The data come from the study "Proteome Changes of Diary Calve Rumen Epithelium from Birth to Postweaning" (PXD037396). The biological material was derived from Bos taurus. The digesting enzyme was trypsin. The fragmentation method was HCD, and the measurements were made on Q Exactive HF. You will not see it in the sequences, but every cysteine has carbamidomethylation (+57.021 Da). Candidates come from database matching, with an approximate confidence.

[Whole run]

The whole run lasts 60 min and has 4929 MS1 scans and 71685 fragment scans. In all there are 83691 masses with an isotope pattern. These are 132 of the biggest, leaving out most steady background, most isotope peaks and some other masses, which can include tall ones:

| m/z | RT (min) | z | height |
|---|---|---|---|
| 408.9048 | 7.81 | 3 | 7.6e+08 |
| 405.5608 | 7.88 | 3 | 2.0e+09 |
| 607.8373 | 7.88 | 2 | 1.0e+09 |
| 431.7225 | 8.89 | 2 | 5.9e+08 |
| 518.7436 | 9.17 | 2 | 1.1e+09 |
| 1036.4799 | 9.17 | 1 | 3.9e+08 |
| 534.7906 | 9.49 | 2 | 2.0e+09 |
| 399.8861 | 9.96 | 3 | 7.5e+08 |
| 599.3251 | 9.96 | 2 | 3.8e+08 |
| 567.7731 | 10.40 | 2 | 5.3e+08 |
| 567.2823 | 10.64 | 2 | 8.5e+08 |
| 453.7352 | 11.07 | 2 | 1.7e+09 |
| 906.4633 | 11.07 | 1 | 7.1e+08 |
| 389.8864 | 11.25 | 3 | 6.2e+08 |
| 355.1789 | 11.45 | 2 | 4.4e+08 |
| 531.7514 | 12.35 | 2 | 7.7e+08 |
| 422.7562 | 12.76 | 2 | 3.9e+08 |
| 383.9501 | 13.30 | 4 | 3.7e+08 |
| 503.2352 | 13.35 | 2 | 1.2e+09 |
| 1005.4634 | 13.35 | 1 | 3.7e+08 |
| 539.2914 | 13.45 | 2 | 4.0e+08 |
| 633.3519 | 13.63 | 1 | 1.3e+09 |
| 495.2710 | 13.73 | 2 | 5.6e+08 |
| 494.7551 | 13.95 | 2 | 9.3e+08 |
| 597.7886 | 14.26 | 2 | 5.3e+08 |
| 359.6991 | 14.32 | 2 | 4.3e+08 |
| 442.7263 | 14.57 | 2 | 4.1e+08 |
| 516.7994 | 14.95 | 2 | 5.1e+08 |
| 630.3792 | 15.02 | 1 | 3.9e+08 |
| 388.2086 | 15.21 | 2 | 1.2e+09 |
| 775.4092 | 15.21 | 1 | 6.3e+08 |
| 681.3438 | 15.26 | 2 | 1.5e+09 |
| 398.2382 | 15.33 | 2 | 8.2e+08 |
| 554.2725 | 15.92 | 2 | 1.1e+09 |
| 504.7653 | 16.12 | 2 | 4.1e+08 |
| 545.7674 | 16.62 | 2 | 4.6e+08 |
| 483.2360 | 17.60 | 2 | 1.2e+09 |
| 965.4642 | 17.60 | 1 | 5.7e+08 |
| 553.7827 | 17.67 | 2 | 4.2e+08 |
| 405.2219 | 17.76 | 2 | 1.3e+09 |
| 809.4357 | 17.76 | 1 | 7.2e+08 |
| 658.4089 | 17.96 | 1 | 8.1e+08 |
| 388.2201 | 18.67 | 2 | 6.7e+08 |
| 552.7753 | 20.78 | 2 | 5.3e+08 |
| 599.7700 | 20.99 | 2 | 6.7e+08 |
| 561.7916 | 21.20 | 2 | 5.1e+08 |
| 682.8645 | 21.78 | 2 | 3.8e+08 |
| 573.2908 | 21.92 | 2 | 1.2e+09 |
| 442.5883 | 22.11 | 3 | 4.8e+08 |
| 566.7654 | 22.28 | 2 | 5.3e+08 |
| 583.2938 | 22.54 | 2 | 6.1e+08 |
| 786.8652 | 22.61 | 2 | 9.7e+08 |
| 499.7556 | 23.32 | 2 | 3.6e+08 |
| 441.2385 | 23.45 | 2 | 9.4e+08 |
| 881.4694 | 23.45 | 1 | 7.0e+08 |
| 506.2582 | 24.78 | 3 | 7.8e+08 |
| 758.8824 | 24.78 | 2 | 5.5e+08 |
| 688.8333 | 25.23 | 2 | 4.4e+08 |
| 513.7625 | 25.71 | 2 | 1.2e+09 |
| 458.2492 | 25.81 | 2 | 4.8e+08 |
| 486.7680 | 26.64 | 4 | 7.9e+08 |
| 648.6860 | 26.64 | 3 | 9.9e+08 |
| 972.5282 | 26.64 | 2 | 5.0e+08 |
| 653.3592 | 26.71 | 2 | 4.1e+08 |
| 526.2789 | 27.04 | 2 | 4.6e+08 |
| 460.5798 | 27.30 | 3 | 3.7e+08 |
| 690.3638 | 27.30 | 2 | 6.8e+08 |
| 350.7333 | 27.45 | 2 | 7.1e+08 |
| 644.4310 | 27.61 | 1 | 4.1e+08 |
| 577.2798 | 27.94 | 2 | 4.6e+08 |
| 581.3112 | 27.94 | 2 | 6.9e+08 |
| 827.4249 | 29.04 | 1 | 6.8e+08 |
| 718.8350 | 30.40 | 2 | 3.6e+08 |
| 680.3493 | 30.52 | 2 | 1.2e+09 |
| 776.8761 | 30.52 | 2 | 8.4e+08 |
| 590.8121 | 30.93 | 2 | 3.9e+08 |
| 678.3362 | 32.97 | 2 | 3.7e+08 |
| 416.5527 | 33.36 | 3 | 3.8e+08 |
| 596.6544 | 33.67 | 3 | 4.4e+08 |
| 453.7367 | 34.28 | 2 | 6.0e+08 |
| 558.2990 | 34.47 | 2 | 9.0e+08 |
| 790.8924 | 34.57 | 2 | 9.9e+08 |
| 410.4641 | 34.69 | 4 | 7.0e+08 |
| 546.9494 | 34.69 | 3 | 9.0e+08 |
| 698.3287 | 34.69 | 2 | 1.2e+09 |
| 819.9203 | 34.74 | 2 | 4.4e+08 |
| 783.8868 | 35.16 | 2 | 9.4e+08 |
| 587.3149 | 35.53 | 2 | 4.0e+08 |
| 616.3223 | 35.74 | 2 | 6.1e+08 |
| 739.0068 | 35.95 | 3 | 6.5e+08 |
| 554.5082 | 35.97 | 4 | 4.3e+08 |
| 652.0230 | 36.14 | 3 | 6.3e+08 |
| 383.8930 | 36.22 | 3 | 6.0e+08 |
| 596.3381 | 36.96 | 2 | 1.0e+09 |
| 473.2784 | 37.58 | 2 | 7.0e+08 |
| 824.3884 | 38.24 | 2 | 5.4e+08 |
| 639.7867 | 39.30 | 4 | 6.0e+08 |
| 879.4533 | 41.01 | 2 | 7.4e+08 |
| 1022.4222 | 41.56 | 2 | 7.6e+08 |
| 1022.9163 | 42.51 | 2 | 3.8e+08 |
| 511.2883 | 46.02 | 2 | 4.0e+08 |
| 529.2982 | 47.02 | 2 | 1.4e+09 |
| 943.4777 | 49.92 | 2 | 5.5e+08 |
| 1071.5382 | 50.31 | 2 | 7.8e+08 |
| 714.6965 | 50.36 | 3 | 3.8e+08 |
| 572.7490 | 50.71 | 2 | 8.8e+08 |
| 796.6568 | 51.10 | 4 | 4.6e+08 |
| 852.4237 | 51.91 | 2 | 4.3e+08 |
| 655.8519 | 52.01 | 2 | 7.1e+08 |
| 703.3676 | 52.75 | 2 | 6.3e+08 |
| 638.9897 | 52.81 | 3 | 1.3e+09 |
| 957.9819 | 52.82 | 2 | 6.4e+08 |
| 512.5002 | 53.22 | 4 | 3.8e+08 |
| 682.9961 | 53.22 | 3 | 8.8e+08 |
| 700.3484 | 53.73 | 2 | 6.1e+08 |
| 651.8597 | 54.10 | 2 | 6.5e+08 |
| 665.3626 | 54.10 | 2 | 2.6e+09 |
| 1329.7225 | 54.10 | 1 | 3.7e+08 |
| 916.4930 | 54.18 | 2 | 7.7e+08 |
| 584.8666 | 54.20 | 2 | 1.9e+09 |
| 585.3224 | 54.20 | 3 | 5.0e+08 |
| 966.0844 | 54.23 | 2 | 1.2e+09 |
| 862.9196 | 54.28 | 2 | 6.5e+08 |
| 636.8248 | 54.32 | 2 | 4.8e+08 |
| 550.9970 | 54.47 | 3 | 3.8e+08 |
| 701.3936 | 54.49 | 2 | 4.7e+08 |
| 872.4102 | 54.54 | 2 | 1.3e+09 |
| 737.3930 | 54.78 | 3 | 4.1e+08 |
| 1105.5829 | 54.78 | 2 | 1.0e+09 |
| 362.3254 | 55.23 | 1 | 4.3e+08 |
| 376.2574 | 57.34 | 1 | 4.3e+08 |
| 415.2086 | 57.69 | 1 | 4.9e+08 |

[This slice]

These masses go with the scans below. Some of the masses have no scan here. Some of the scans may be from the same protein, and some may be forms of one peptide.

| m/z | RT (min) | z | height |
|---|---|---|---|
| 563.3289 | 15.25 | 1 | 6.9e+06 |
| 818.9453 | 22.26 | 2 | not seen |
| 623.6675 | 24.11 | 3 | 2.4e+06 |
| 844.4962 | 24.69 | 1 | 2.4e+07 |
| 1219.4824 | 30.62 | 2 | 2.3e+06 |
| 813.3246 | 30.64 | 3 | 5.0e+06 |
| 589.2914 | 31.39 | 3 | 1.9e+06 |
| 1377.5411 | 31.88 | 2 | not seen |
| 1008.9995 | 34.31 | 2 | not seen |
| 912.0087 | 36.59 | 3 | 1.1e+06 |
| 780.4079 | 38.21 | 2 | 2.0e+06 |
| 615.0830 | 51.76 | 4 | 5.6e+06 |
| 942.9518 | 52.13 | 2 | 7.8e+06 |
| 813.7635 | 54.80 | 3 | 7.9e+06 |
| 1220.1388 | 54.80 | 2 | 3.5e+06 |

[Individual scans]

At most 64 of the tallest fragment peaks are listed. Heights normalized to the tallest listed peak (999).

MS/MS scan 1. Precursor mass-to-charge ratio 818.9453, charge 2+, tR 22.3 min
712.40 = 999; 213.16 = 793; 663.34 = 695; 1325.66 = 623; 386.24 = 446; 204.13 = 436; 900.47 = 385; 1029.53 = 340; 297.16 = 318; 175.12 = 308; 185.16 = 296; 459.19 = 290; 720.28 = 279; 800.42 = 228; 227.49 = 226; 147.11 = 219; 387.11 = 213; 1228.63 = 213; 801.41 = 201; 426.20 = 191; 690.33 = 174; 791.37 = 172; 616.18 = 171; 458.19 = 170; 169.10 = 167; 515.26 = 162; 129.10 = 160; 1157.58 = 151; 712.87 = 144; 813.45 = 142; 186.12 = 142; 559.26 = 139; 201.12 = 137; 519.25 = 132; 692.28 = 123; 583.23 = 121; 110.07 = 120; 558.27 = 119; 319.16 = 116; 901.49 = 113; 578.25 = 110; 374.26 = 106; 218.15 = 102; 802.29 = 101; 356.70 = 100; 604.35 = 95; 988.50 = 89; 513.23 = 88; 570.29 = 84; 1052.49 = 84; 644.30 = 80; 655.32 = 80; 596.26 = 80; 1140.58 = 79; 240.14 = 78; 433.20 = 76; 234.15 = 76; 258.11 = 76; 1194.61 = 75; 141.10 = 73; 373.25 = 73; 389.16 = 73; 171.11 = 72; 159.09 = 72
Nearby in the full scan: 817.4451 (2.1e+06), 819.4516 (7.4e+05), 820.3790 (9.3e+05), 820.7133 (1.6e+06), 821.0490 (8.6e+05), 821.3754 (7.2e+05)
Peptide matches:
  VLVPAQESTPGTAPAAK | near certain, 99%
Labelled peaks: y(1)-18 129.10; PA-28 internal 141.10; y(1) 147.11; PA internal 169.10; a(2) 185.16; y(2)-17 201.12; b(2) 213.16; y(2) 218.15; APA internal 240.14; PAQ internal 297.16; y(8)^2+ 356.70; y(4) 386.24; PAQE internal 426.20; PAQES internal 513.23; y(11)^2+ 515.26; y(12)-18^2+ 570.29; y(14)^2+ 663.34; y(8) 712.40; y(15)^2+ 712.87; y(9) 813.45; y(10) 900.47; y(11) 1029.53; y(12) 1157.58; y(13) 1228.63; y(14) 1325.66

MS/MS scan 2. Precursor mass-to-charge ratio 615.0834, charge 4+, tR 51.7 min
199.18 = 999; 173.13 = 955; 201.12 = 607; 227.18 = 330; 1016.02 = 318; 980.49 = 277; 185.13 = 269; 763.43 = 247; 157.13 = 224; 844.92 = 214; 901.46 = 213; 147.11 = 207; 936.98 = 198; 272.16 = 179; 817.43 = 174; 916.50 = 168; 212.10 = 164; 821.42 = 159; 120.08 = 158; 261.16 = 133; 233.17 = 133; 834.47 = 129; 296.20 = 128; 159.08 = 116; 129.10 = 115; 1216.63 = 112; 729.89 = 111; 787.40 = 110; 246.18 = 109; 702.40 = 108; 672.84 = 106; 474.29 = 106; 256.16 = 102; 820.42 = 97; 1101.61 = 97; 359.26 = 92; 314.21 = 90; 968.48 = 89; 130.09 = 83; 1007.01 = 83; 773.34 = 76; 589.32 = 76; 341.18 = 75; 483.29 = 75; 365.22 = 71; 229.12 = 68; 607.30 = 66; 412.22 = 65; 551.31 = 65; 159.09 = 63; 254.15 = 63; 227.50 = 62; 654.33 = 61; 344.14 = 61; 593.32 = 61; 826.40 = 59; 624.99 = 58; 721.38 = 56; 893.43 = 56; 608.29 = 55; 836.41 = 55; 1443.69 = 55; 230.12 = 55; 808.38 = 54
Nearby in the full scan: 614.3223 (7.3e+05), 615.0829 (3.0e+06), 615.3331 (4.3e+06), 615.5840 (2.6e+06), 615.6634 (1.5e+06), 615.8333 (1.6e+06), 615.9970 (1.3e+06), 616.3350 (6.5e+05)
Peptide matches:
  LLSLASALDDNKDGKVDIDDLVK | near certain, 99%
Labelled peaks: y(1)-18 129.10; y(1)-17 130.09; y(1) 147.11; LA-28 internal 157.13; AS internal 159.08; LS-28 internal 173.13; LA internal 185.13; a(2) 199.18; LS internal 201.12; b(2) 227.18; LD internal 229.12; y(2) 246.18; SLA-18 internal 254.15; SLA internal 272.16; b(3)-18 296.20; b(3) 314.21; LDD internal 344.14; y(3) 359.26; y(4) 474.29; y(10)^2+ 551.31; y(5) 589.32; y(17)^3+ 624.99; y(6) 702.40; y(13)-17^2+ 721.38; y(13)^2+ 729.89; y(14)^2+ 787.40; y(7) 817.43; y(15)-17^2+ 836.41; y(15)^2+ 844.92; y(16)^2+ 901.46; y(8) 916.50; y(17)^2+ 936.98; y(18)^2+ 980.49; y(19)-18^2+ 1007.01; y(19)^2+ 1016.02; y(10) 1101.61; y(11) 1216.63

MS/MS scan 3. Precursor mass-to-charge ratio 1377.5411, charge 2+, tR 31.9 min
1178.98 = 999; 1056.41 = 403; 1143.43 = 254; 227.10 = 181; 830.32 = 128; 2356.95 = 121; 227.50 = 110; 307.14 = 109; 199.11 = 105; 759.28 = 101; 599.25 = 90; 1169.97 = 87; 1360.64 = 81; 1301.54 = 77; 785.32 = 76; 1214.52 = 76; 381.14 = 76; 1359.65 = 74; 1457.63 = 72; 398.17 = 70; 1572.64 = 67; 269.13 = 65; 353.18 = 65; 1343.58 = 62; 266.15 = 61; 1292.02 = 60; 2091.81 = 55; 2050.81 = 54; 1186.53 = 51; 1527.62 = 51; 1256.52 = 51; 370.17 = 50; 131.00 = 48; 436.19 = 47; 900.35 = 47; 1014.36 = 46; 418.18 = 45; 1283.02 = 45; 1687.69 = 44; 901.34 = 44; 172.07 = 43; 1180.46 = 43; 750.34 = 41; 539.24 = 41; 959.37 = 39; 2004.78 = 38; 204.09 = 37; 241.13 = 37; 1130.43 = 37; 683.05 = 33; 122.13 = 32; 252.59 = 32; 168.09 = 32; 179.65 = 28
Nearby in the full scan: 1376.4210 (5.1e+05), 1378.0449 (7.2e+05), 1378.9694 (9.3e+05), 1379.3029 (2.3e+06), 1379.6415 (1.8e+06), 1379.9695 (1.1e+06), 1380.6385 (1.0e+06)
Peptide matches:
  GNPEPPASGEMDDNSLSPEACYECK | very likely, 90%
Labelled peaks: b(2) 172.07; PE-28 internal 199.11; PE internal 227.10; a(3) 241.13; PPA internal 266.15; b(3) 269.13; y(2) 307.14; PPAS internal 353.18; b(4)-17 381.14; b(4) 398.17; y(3)-18 418.18; y(3) 436.19; y(4) 599.25; b(8) 750.34; y(5) 759.28; y(6) 830.32; y(15)-17^2+ 901.34; y(7) 959.37; y(8) 1056.41; y(20)^2+ 1130.43; y(9) 1143.43; y(21)-18^2+ 1169.97; y(21)^2+ 1178.98; y(10) 1256.52; y(23)-18^2+ 1283.02; y(23)^2+ 1292.02; y(11) 1343.58; y(12) 1457.63; y(13) 1572.64; y(14) 1687.69; y(17) 2004.78; y(18) 2091.81; y(21) 2356.95

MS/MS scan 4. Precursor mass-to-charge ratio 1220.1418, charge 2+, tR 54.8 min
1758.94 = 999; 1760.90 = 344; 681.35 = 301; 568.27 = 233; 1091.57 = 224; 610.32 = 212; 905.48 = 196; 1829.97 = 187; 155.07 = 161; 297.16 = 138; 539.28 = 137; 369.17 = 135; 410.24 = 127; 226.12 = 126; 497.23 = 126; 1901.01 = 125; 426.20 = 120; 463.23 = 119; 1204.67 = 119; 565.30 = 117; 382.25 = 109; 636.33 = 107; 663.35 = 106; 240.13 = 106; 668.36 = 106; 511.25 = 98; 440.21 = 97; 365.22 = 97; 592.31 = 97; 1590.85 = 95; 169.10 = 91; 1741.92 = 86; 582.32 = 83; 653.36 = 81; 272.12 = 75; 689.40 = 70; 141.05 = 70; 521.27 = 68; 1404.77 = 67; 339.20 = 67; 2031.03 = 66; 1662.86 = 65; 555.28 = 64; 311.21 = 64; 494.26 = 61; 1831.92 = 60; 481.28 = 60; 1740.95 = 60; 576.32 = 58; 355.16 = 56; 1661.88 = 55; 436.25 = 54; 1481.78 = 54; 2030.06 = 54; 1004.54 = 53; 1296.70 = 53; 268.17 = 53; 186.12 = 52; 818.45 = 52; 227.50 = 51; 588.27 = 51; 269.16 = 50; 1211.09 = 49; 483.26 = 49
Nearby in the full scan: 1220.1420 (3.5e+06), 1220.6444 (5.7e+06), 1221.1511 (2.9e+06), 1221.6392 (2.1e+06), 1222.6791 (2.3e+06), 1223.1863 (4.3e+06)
Peptide matches:
  LGPAAEAAPAGETVISVSELINAMK | near certain, 99%
Labelled peaks: PA internal 169.10; GPA internal 226.12; PAA internal 240.13; b(3) 268.17; AAE internal 272.12; GPAA internal 297.16; a(4) 311.21; b(4) 339.20; PAGE internal 355.16; PAAE internal 369.17; a(5) 382.25; b(5) 410.24; PAAEA internal 440.21; y(4) 463.23; b(6)-18 521.27; b(6) 539.28; PAGETV internal 555.28; y(5) 576.32; a(7) 582.32; b(7)-18 592.31; b(7) 610.32; b(8)-18 663.35; b(8) 681.35; y(6) 689.40; y(7) 818.45; y(8) 905.48; y(9) 1004.54; y(10) 1091.57; y(11) 1204.67; y(13) 1404.77; y(15) 1590.85; y(16) 1661.88; y(17)-18 1740.95; y(17)-17 1741.92; y(17) 1758.94; y(18) 1829.97; y(19) 1901.01; y(20) 2030.06

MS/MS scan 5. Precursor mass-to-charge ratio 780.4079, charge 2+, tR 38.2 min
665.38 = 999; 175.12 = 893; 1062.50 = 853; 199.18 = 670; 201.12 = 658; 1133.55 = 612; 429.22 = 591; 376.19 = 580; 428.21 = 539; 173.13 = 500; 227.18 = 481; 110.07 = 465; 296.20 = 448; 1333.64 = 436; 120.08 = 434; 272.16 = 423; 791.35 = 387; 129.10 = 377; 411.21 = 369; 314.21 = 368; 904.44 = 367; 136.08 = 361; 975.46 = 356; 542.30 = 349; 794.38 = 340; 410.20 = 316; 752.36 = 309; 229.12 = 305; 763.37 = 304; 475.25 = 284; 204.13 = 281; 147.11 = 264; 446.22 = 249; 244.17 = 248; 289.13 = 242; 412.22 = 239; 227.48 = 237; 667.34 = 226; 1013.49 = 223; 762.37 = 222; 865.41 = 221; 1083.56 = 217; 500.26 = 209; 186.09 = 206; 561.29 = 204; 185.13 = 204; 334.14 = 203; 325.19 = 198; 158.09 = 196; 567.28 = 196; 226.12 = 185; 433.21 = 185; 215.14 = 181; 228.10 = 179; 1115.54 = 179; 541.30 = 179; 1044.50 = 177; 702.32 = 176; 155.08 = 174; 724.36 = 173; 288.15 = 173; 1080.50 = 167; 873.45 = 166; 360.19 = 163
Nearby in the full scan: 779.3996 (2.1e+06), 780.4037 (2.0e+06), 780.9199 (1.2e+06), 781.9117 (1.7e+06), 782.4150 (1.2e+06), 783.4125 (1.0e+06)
Relative to scan 2, this peptide measures about 897.50 Da lighter. The peaks in common include that scan's b(2), b(3) and y(1).
Peptide matches:
  LLSLASALDDNKDGK | very likely, 90%
Labelled peaks: y(1)-18 129.10; y(1) 147.11; a(2) 199.18; y(2) 204.13; b(2) 227.18; SLA internal 272.16; b(3)-18 296.20; b(3) 314.21; y(5) 561.29; y(11)^2+ 567.28; y(13)^2+ 667.34; y(7) 791.35; y(8) 904.44; y(9) 975.46; y(10)-18 1044.50; y(10) 1062.50; y(11)-18 1115.54; y(11) 1133.55; y(13) 1333.64

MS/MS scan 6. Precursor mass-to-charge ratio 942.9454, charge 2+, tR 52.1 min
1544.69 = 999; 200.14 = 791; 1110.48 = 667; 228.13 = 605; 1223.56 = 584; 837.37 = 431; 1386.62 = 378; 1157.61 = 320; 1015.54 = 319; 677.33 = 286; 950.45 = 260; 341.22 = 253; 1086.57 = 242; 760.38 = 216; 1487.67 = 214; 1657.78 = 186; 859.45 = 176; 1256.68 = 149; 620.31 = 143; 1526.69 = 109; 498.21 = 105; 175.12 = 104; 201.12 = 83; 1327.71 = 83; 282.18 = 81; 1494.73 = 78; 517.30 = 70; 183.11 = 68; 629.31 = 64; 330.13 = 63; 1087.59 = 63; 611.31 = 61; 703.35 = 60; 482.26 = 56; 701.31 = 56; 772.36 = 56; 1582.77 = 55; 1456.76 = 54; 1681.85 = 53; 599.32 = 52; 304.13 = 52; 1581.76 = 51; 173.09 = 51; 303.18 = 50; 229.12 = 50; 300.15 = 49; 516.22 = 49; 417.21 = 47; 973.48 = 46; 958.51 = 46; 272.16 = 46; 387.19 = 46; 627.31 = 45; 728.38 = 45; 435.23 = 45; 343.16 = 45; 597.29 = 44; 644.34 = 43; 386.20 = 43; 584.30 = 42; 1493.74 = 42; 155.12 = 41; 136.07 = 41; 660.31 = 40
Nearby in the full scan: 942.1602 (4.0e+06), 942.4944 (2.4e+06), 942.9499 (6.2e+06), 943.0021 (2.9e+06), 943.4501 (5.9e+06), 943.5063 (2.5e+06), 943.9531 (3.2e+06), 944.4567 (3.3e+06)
Peptide matches:
  NLIGTYLCICGPGYQR | very likely, 90%
Labelled peaks: Y immonium 136.07; y(1) 175.12; a(2) 200.14; b(2) 228.13; IGT internal 272.16; y(2) 303.18; b(3) 341.22; IGTY internal 435.23; b(5)-17 482.26; y(5) 620.31; b(6)-18 644.34; y(6)-17 660.31; y(6) 677.33; y(7) 837.37; y(8) 950.45; y(9) 1110.48; y(10) 1223.56; y(11) 1386.62; y(12) 1487.67; y(13)-18 1526.69; y(13) 1544.69; y(14) 1657.78
Probable second peptide in the scan: LSVEEAVAAGVVGGELQEK/2 at m/z 943.00, with b(2) 201.12; y(4) 517.30; b(6) 629.31; b(7) 728.38; y(7) 760.38; y(8) 859.45; y(9) 958.51; y(10) 1015.54; y(11) 1086.57; y(12) 1157.61; y(13) 1256.68; y(14) 1327.71; y(15) 1456.76

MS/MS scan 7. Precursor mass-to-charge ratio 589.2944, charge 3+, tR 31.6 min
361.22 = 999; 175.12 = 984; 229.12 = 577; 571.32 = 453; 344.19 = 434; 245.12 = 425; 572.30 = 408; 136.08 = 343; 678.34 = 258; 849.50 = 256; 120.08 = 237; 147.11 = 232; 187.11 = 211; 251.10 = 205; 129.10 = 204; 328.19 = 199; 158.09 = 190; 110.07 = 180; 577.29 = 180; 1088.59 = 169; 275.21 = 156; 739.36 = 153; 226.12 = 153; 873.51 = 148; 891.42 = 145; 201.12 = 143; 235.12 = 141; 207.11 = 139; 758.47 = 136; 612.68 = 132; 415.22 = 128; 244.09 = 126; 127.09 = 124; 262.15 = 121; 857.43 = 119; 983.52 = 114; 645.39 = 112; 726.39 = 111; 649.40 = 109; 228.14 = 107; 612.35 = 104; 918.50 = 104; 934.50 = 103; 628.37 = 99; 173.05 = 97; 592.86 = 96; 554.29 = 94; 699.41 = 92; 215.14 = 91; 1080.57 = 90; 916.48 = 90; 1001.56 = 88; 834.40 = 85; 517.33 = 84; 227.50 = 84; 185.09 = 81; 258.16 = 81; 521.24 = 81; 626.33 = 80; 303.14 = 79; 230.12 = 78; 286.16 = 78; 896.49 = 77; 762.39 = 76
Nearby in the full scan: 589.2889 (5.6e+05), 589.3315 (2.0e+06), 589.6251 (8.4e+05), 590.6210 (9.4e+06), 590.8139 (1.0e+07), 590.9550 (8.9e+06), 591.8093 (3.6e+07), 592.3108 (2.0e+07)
Peptide matches:
  GDVQDYSQDLQEIKK | near certain, 99%
Labelled peaks: y(1)-18 129.10; Y immonium 136.08; y(1) 147.11; b(2) 173.05; y(2) 275.21; y(4) 517.33; y(10)^2+ 626.33; y(5)-17 628.37; y(5) 645.39; y(12)-17^2+ 739.36; y(6) 758.47; y(7) 873.51; y(8) 1001.56; y(9) 1088.59

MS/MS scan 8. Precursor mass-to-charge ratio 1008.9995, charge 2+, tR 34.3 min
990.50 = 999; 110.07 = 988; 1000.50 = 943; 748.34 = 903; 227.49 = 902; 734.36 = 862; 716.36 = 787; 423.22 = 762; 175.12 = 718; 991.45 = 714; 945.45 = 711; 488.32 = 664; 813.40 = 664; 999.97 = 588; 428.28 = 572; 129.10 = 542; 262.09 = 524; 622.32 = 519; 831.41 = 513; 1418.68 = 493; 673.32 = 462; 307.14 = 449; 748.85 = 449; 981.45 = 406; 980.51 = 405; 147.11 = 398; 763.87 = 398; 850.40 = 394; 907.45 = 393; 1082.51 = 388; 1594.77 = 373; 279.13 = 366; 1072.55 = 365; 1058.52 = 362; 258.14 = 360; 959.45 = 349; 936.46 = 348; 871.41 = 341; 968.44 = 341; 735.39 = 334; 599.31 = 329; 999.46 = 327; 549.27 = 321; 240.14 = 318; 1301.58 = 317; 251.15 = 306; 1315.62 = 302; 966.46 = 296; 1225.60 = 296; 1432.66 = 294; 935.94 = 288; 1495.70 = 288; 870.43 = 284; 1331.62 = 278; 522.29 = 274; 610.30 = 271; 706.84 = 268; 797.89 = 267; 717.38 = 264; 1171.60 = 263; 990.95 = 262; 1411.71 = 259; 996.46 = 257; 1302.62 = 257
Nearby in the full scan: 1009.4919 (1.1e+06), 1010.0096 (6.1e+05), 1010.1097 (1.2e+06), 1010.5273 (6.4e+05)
Peptide matches:
  KEGGGGISCVLQDGHVFEK | near certain, 99%
Labelled peaks: H immonium 110.07; y(1)-18 129.10; y(1) 147.11; b(2)-18 240.14; b(2) 258.14; y(3) 423.22; y(4) 522.29; b(7) 599.31; y(6) 716.36; b(15)^2+ 748.34; b(16)^2+ 797.89; y(7)-18 813.40; y(7) 831.41; b(17)^2+ 871.41; b(18)^2+ 935.94; b(10) 945.45; y(8) 959.45; p-18^2+ 999.97; p-17^2+ 1000.50; b(11) 1058.52; y(9) 1072.55; y(10) 1171.60; y(11) 1331.62; y(12) 1418.68; b(15) 1495.70; b(16) 1594.77

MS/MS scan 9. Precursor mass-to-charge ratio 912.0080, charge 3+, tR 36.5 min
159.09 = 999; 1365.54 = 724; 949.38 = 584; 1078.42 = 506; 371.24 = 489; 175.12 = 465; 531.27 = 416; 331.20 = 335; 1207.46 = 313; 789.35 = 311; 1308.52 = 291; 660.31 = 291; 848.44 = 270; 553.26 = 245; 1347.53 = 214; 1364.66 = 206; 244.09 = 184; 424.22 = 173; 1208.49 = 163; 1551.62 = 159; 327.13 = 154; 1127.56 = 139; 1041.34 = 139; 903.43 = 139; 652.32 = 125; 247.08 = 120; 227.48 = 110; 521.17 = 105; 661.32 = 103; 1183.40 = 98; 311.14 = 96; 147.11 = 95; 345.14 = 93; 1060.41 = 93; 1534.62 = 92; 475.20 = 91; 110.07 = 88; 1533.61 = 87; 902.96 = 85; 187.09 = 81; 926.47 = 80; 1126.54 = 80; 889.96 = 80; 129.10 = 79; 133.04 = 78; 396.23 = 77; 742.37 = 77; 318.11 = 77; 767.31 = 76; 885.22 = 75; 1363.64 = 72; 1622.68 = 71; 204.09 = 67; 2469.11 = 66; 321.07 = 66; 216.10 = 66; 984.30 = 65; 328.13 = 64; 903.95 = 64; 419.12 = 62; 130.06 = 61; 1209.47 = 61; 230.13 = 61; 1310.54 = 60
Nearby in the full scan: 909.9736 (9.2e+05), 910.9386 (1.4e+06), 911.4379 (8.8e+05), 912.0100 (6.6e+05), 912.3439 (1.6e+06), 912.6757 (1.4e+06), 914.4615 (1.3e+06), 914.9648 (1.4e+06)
Peptide matches:
  MDACCCSVGAAWGTEECEECPVR | near certain, 99%
Labelled peaks: C(cam) immonium 133.04; W immonium 159.09; y(1) 175.12; b(2) 247.08; b(3) 318.11; CC internal 321.07; y(3) 371.24; EEC internal 419.12; y(7)^2+ 475.20; y(4) 531.27; y(5) 660.31; y(12)-18^2+ 767.31; y(6) 789.35; b(7) 885.22; y(7) 949.38; b(8) 984.30; b(9) 1041.34; y(8)-18 1060.41; y(8) 1078.42; b(11) 1183.40; y(9) 1207.46; y(10) 1308.52; y(11)-18 1347.53; y(11) 1365.54; y(12)-18 1533.61; y(12)-17 1534.62; y(12) 1551.62; y(13) 1622.68

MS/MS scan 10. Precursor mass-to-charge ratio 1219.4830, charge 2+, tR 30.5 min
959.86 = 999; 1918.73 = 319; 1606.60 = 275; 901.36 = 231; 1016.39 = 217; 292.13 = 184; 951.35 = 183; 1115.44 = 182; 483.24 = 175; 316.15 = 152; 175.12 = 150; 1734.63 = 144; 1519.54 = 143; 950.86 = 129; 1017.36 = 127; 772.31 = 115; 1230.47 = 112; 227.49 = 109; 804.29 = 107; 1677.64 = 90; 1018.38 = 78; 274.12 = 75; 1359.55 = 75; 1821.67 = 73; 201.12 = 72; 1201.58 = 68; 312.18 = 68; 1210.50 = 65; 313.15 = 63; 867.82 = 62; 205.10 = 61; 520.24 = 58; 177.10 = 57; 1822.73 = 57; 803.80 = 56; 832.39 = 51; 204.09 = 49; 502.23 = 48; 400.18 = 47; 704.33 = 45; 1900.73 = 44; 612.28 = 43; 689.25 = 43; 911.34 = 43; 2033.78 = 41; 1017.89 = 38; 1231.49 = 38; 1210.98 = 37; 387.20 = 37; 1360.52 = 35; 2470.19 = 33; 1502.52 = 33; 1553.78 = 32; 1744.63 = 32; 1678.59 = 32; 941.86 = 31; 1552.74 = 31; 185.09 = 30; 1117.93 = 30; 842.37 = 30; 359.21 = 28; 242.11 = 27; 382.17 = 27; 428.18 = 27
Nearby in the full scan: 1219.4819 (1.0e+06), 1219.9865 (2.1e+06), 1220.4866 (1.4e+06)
Peptide matches:
  GFSLDPSGASCEDVDECEGNHR | near certain, 99%
Labelled peaks: y(1) 175.12; a(2) 177.10; PS internal 185.09; SL internal 201.12; b(2) 205.10; PSG internal 242.11; b(3)-18 274.12; b(3) 292.13; y(2) 312.18; PSGA internal 313.15; SLD internal 316.15; b(4)-18 387.20; PSGAS internal 400.18; y(4) 483.24; b(5)-18 502.23; b(5) 520.24; y(5) 612.28; b(7) 704.33; y(6) 772.31; y(13)^2+ 803.80; b(9) 832.39; y(15)^2+ 867.82; y(7) 901.36; y(16)^2+ 911.34; y(17)-18^2+ 950.86; y(17)-17^2+ 951.35; y(17)^2+ 959.86; y(8) 1016.39; y(18)^2+ 1017.36; y(9) 1115.44; p-18^2+ 1210.50; p-17^2+ 1210.98; y(10) 1230.47; y(12)-17 1502.52; y(12) 1519.54; y(13) 1606.60; y(14) 1677.64; y(15) 1734.63; y(16) 1821.67; y(17)-18 1900.73; y(17) 1918.73; y(18) 2033.78

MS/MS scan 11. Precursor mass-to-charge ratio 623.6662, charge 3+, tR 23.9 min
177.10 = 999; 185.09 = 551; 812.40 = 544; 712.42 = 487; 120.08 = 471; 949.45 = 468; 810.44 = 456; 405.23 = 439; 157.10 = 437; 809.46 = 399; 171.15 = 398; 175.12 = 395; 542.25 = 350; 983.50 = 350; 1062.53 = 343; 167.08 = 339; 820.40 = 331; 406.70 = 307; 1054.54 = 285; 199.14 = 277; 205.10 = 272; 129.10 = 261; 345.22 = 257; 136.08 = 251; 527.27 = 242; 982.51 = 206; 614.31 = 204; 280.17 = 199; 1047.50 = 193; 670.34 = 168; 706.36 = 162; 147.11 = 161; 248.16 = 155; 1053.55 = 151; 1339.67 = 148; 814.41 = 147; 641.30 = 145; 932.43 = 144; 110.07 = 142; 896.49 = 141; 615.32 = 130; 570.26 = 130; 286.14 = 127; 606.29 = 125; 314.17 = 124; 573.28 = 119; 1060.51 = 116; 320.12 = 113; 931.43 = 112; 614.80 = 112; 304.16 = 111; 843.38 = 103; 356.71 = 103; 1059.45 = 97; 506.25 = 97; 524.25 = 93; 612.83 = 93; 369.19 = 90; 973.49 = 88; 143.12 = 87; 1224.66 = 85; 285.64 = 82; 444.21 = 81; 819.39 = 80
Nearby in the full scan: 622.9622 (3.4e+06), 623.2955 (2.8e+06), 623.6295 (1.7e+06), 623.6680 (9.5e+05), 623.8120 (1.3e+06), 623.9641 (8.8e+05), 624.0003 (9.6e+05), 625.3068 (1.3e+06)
Peptide matches:
  KLEEGGPVYSPPAQAAVR | very likely, 90%
Labelled peaks: Y immonium 136.08; y(1) 175.12; y(3) 345.22; y(7)^2+ 356.71; y(8)^2+ 405.23; b(6) 614.31; y(7) 712.42; y(8) 809.46; b(8) 810.44; y(16)^2+ 814.41; y(9) 896.49; b(9) 973.49; b(10) 1060.51

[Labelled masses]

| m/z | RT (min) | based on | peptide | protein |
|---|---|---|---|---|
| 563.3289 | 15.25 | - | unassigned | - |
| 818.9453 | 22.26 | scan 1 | VLVPAQESTPGTAPAAK | SARG |
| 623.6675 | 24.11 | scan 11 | KLEEGGPVYSPPAQAAVR | LETM1 |
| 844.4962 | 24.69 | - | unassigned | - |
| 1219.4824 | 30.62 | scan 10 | GFSLDPSGASCEDVDECEGNHR | FBN1 |
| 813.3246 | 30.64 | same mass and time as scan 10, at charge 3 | GFSLDPSGASCEDVDECEGNHR | FBN1 |
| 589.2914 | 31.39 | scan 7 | GDVQDYSQDLQEIKK | LETM1 |
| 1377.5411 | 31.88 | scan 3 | GNPEPPASGEMDDNSLSPEACYECK | FBN1 |
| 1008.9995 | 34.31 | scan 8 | KEGGGGISCVLQDGHVFEK | CPOX |
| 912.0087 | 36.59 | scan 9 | MDACCCSVGAAWGTEECEECPVR | FBN1 |
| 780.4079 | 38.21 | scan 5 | LLSLASALDDNKDGK | LETM1 |
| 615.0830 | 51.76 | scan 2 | LLSLASALDDNKDGKVDIDDLVK | LETM1 |
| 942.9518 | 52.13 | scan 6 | NLIGTYLCICGPGYQR | FBN1 |
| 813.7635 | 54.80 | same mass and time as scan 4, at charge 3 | LGPAAEAAPAGETVISVSELINAMK | LETM1 |
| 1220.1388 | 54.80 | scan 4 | LGPAAEAAPAGETVISVSELINAMK | LETM1 |

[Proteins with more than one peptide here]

- Scans 2, 4, 5, 7 and 11: 5 peptides of Mitochondrial proton/calcium exchanger protein (LETM1, Q0VCA3). These scans cover residues 119-136, 566-580, 627-651 and 661-683 of its 732 residues.
- Scans 3, 6, 9 and 10: 4 peptides of Fibrillin-1 (FBN1, P98133). These scans cover residues 977-999, 2267-2282, 2555-2576 and 2695-2719 of its 2871 residues.